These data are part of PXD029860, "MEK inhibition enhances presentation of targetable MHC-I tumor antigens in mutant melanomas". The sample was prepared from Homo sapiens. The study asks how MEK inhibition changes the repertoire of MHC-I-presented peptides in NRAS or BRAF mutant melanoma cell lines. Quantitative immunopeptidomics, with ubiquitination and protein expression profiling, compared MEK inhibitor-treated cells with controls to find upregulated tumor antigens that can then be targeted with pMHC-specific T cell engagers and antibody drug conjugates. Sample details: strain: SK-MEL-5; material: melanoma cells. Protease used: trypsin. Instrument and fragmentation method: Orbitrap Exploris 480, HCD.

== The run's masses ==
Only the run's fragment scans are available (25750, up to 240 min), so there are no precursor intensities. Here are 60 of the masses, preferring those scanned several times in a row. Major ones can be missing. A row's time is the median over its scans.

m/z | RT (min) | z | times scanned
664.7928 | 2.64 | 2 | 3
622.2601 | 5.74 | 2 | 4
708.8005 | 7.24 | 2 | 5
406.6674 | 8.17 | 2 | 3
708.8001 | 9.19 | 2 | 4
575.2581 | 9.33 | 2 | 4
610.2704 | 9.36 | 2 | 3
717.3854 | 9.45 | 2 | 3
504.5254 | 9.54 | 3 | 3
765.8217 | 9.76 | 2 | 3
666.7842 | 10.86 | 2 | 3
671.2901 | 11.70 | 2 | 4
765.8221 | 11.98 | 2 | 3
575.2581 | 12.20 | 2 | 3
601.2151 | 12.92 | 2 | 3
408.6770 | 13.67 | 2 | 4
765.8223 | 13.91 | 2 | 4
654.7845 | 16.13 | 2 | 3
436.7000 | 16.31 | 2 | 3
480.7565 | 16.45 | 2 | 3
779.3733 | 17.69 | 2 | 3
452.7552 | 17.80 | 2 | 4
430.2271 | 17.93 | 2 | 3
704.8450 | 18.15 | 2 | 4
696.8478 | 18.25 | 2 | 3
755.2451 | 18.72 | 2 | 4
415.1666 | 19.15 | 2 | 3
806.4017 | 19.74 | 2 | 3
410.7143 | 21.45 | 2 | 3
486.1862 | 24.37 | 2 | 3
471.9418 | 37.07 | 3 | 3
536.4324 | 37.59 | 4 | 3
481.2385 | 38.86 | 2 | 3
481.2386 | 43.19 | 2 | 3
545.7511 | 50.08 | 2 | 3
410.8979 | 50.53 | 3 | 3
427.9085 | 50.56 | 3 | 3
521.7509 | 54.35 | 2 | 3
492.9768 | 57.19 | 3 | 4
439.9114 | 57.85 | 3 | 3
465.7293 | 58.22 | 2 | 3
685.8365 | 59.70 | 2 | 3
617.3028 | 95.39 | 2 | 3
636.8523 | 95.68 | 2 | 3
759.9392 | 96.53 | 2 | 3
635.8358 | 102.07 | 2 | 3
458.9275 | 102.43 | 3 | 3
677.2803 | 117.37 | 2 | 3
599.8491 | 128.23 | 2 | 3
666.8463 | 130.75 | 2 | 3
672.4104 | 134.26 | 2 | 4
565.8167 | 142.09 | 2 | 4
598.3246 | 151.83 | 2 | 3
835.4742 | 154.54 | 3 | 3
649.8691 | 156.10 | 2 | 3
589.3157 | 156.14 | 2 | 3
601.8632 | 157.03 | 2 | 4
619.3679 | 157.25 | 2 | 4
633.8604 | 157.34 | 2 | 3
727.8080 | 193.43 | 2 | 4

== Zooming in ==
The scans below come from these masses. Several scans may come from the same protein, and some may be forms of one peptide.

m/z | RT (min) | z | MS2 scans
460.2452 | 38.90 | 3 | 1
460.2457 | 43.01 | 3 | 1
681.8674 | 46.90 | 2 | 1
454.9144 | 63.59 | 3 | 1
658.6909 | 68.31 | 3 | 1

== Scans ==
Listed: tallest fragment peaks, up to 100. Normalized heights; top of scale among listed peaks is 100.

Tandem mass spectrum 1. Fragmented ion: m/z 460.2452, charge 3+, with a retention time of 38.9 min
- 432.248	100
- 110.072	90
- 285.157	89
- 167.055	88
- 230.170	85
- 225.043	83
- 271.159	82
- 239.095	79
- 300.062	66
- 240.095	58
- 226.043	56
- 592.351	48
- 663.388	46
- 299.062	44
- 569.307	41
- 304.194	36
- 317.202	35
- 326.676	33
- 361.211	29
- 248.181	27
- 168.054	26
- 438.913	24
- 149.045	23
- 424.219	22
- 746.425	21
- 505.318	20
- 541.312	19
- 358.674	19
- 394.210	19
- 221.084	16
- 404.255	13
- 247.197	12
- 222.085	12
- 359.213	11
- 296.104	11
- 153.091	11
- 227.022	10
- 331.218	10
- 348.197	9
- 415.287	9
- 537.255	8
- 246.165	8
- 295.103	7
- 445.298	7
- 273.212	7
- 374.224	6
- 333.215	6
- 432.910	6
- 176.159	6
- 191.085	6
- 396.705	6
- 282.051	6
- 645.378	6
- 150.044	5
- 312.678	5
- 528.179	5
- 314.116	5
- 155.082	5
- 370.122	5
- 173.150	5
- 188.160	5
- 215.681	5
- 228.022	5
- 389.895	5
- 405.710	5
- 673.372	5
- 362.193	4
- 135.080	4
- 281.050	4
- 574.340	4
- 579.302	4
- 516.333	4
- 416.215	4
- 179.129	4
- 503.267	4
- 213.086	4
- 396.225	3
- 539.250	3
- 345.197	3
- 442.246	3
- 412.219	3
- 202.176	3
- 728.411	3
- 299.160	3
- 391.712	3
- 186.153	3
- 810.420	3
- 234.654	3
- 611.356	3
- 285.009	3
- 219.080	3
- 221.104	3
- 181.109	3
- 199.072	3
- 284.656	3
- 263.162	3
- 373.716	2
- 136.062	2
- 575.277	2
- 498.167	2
Matched peaks:
b2: 432.25
immonium H: 110.07
b3 2+: 285.16
cleaved tag: 230.17
y3: 592.35
y4: 663.39
b3: 569.31
b1: 361.21
prec-CH4SO 3+: 438.91
y5-CH4SO: 746.43
y2: 505.32
a3: 541.31
b4 2+: 358.67
a2: 404.26
a1: 333.22
y4-H2O: 645.38
y3-H2O: 574.34
ASK[TMT6plex] internal: 516.33
y5: 810.42
Interpretation: [TMT6plex]-MAHM[Oxidation]ASK[TMT6plex]E
Confidence: confident

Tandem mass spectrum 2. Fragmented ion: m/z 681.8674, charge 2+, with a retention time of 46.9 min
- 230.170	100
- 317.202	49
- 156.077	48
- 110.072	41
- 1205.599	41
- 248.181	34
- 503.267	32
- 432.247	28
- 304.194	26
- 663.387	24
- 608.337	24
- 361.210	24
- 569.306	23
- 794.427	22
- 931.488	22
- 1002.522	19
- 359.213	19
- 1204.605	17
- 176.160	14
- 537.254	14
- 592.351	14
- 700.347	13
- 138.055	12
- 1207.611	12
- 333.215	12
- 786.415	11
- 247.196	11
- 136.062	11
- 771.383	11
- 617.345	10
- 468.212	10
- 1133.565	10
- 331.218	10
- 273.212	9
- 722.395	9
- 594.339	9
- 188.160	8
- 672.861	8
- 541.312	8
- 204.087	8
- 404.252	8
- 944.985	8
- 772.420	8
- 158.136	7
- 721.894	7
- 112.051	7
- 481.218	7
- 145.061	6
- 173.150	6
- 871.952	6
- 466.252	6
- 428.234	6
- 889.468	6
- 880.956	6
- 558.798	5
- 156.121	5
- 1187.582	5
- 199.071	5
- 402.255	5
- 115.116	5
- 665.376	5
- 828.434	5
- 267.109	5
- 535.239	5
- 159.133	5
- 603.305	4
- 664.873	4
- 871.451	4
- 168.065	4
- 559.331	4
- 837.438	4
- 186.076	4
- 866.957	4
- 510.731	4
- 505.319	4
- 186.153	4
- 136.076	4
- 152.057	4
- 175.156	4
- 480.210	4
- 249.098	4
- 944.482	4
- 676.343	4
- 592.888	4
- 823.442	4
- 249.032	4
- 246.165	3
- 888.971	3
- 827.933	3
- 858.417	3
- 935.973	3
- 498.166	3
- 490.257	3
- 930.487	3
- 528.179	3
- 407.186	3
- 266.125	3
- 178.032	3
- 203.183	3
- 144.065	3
Compared with scan 1, this peptide measures about 15.99 Da lighter. Shared peaks include that scan's b1, b2, b3, y2, y3 and y4. Shifted by that mass: that scan's y5 to 794.43.
Matched peaks:
cleaved tag: 230.17
immonium H: 110.07
b2: 432.25
y4: 663.39
b7 2+: 608.34
b1: 361.21
b3: 569.31
y5: 794.43
y6: 931.49
y7: 1002.52
y3: 592.35
b4: 700.35
a1: 333.22
b5: 771.38
prec-H2O 2+: 672.86
a3: 541.31
a2: 404.25
y6 2+: 466.25
y2: 505.32
b6: 858.42
Interpretation: [TMT6plex]-MAHMASK[TMT6plex]E
Confidence: confident

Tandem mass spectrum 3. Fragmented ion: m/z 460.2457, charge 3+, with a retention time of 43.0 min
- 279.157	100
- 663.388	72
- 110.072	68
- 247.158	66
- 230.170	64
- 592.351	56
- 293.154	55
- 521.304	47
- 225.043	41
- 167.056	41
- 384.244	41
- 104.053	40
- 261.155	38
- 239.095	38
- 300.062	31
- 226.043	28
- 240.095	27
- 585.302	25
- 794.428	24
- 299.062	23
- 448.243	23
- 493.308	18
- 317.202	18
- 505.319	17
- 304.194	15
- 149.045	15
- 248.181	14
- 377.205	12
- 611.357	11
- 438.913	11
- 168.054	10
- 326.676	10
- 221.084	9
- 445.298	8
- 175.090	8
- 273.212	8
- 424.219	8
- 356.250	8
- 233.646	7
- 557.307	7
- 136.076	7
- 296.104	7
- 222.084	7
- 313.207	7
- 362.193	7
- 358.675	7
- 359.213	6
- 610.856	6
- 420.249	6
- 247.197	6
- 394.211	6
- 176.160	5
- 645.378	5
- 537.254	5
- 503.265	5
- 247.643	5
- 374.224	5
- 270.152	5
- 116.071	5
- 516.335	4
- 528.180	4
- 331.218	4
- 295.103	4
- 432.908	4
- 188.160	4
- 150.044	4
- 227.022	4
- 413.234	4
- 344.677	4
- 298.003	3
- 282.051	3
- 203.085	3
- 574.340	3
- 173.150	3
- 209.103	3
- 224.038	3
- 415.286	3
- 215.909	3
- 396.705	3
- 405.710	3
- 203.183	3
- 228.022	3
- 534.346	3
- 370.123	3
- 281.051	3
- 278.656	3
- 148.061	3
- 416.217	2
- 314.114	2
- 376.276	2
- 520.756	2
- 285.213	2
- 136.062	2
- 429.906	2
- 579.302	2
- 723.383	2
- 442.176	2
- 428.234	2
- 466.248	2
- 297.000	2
Same precursor as scan 1, but 4 min later. A modification may sit on another residue here, which would move the fragments between the two sites. The peaks in common include scan 1's b4 2+, y2, y3 and y4.
Matched peaks:
y4: 663.39
immonium H: 110.07
cleaved tag: 230.17
y3: 592.35
b3 2+: 293.15
b3-CH4SO: 521.30
b2-CH4SO: 384.24
immonium M: 104.05
b3: 585.30
y5: 794.43
b2: 448.24
y2: 505.32
b1: 377.21
prec-CH4SO 3+: 438.91
a3: 557.31
b4 2+: 358.68
a2: 420.25
y4-H2O: 645.38
ASK[TMT6plex] internal: 516.34
y3-H2O: 574.34
y1: 148.06
b5-CH4SO: 723.38
y6 2+: 466.25
Interpretation: [TMT6plex]-M[Oxidation]AHMASK[TMT6plex]E
Confidence: confident

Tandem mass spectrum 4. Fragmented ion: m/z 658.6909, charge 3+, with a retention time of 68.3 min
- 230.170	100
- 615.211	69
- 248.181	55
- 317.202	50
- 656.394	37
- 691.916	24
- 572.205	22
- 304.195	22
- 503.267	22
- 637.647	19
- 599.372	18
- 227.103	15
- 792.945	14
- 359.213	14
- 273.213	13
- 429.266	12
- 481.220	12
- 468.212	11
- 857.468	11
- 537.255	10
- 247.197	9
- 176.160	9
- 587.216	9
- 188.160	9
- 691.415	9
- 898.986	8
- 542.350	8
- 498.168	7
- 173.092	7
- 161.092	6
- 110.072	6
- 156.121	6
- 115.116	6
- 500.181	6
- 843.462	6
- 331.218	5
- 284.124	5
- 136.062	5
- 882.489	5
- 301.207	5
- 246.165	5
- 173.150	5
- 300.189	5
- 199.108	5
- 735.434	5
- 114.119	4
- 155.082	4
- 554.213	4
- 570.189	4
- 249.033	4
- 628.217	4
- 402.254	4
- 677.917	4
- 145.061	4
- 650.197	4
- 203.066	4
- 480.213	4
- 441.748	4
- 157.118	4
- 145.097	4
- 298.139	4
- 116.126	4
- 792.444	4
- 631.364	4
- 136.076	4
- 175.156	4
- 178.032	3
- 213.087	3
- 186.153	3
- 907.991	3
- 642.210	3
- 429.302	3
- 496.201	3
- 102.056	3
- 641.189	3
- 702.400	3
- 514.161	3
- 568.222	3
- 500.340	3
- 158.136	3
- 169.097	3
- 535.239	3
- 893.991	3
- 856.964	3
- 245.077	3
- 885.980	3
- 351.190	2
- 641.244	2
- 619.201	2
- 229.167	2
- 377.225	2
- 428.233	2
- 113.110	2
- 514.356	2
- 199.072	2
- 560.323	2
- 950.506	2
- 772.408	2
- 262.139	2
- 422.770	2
Matched peaks:
cleaved tag: 230.17
b5: 656.39
b4: 599.37
a1: 273.21
b2: 429.27
b10 2+: 691.42
b3: 542.35
y2: 161.09
b7: 882.49
b1: 301.21
b6-H2O: 735.43
b12 2+: 792.44
immonium E: 102.06
b13 2+: 856.96
a3: 514.36
y7: 950.51
y3: 262.14
Interpretation: [TMT6plex]-AQLGGPEAAK[TMT6plex]SDETAA
Confidence: confident

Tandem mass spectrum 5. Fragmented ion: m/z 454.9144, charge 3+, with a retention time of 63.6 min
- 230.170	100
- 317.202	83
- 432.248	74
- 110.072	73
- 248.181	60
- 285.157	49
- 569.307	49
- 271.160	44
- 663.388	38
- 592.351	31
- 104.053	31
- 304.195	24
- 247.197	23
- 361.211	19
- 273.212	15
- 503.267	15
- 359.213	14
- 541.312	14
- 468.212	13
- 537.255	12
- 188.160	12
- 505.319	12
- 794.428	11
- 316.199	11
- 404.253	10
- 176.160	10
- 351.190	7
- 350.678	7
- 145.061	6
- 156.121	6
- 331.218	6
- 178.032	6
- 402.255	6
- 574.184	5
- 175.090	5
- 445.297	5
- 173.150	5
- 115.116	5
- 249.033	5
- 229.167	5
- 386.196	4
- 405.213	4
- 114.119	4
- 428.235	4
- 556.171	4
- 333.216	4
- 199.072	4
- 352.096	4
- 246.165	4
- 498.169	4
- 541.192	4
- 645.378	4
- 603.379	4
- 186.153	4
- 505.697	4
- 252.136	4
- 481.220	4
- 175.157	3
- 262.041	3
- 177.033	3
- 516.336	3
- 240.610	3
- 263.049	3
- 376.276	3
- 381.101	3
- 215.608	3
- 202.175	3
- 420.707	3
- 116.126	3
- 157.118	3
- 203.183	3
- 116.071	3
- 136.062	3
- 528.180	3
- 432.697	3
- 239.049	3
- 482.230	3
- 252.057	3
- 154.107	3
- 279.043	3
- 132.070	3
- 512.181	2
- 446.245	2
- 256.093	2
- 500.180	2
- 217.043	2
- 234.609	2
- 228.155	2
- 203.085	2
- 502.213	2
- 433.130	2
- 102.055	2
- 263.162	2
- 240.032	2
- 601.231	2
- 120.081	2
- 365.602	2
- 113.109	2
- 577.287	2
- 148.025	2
Same neutral mass as scan 2, at another charge, but 17 min later. Shared peaks include that scan's b1, b2, b3, y2, y3, y4 and y5.
Matched peaks:
cleaved tag: 230.17
b2: 432.25
immonium H: 110.07
b3 2+: 285.16
b3: 569.31
y4: 663.39
y3: 592.35
immonium M: 104.05
b1: 361.21
a3: 541.31
y2: 505.32
y5: 794.43
a2: 404.25
b4 2+: 350.68
b5 2+: 386.20
a1: 333.22
y4-H2O: 645.38
ASK[TMT6plex] internal: 516.34
b6-H2O 2+: 420.71
immonium E: 102.06
Interpretation: [TMT6plex]-MAHMASK[TMT6plex]E
Confidence: confident

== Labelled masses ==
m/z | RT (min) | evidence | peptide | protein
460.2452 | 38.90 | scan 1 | [TMT6plex]-MAHM[Oxidation]ASK[TMT6plex]E | GAPDH
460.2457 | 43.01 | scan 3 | [TMT6plex]-M[Oxidation]AHMASK[TMT6plex]E | GAPDH
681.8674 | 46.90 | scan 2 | [TMT6plex]-MAHMASK[TMT6plex]E | GAPDH
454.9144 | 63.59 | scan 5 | [TMT6plex]-MAHMASK[TMT6plex]E | GAPDH
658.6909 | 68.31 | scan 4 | [TMT6plex]-AQLGGPEAAK[TMT6plex]SDETAA | HSPB1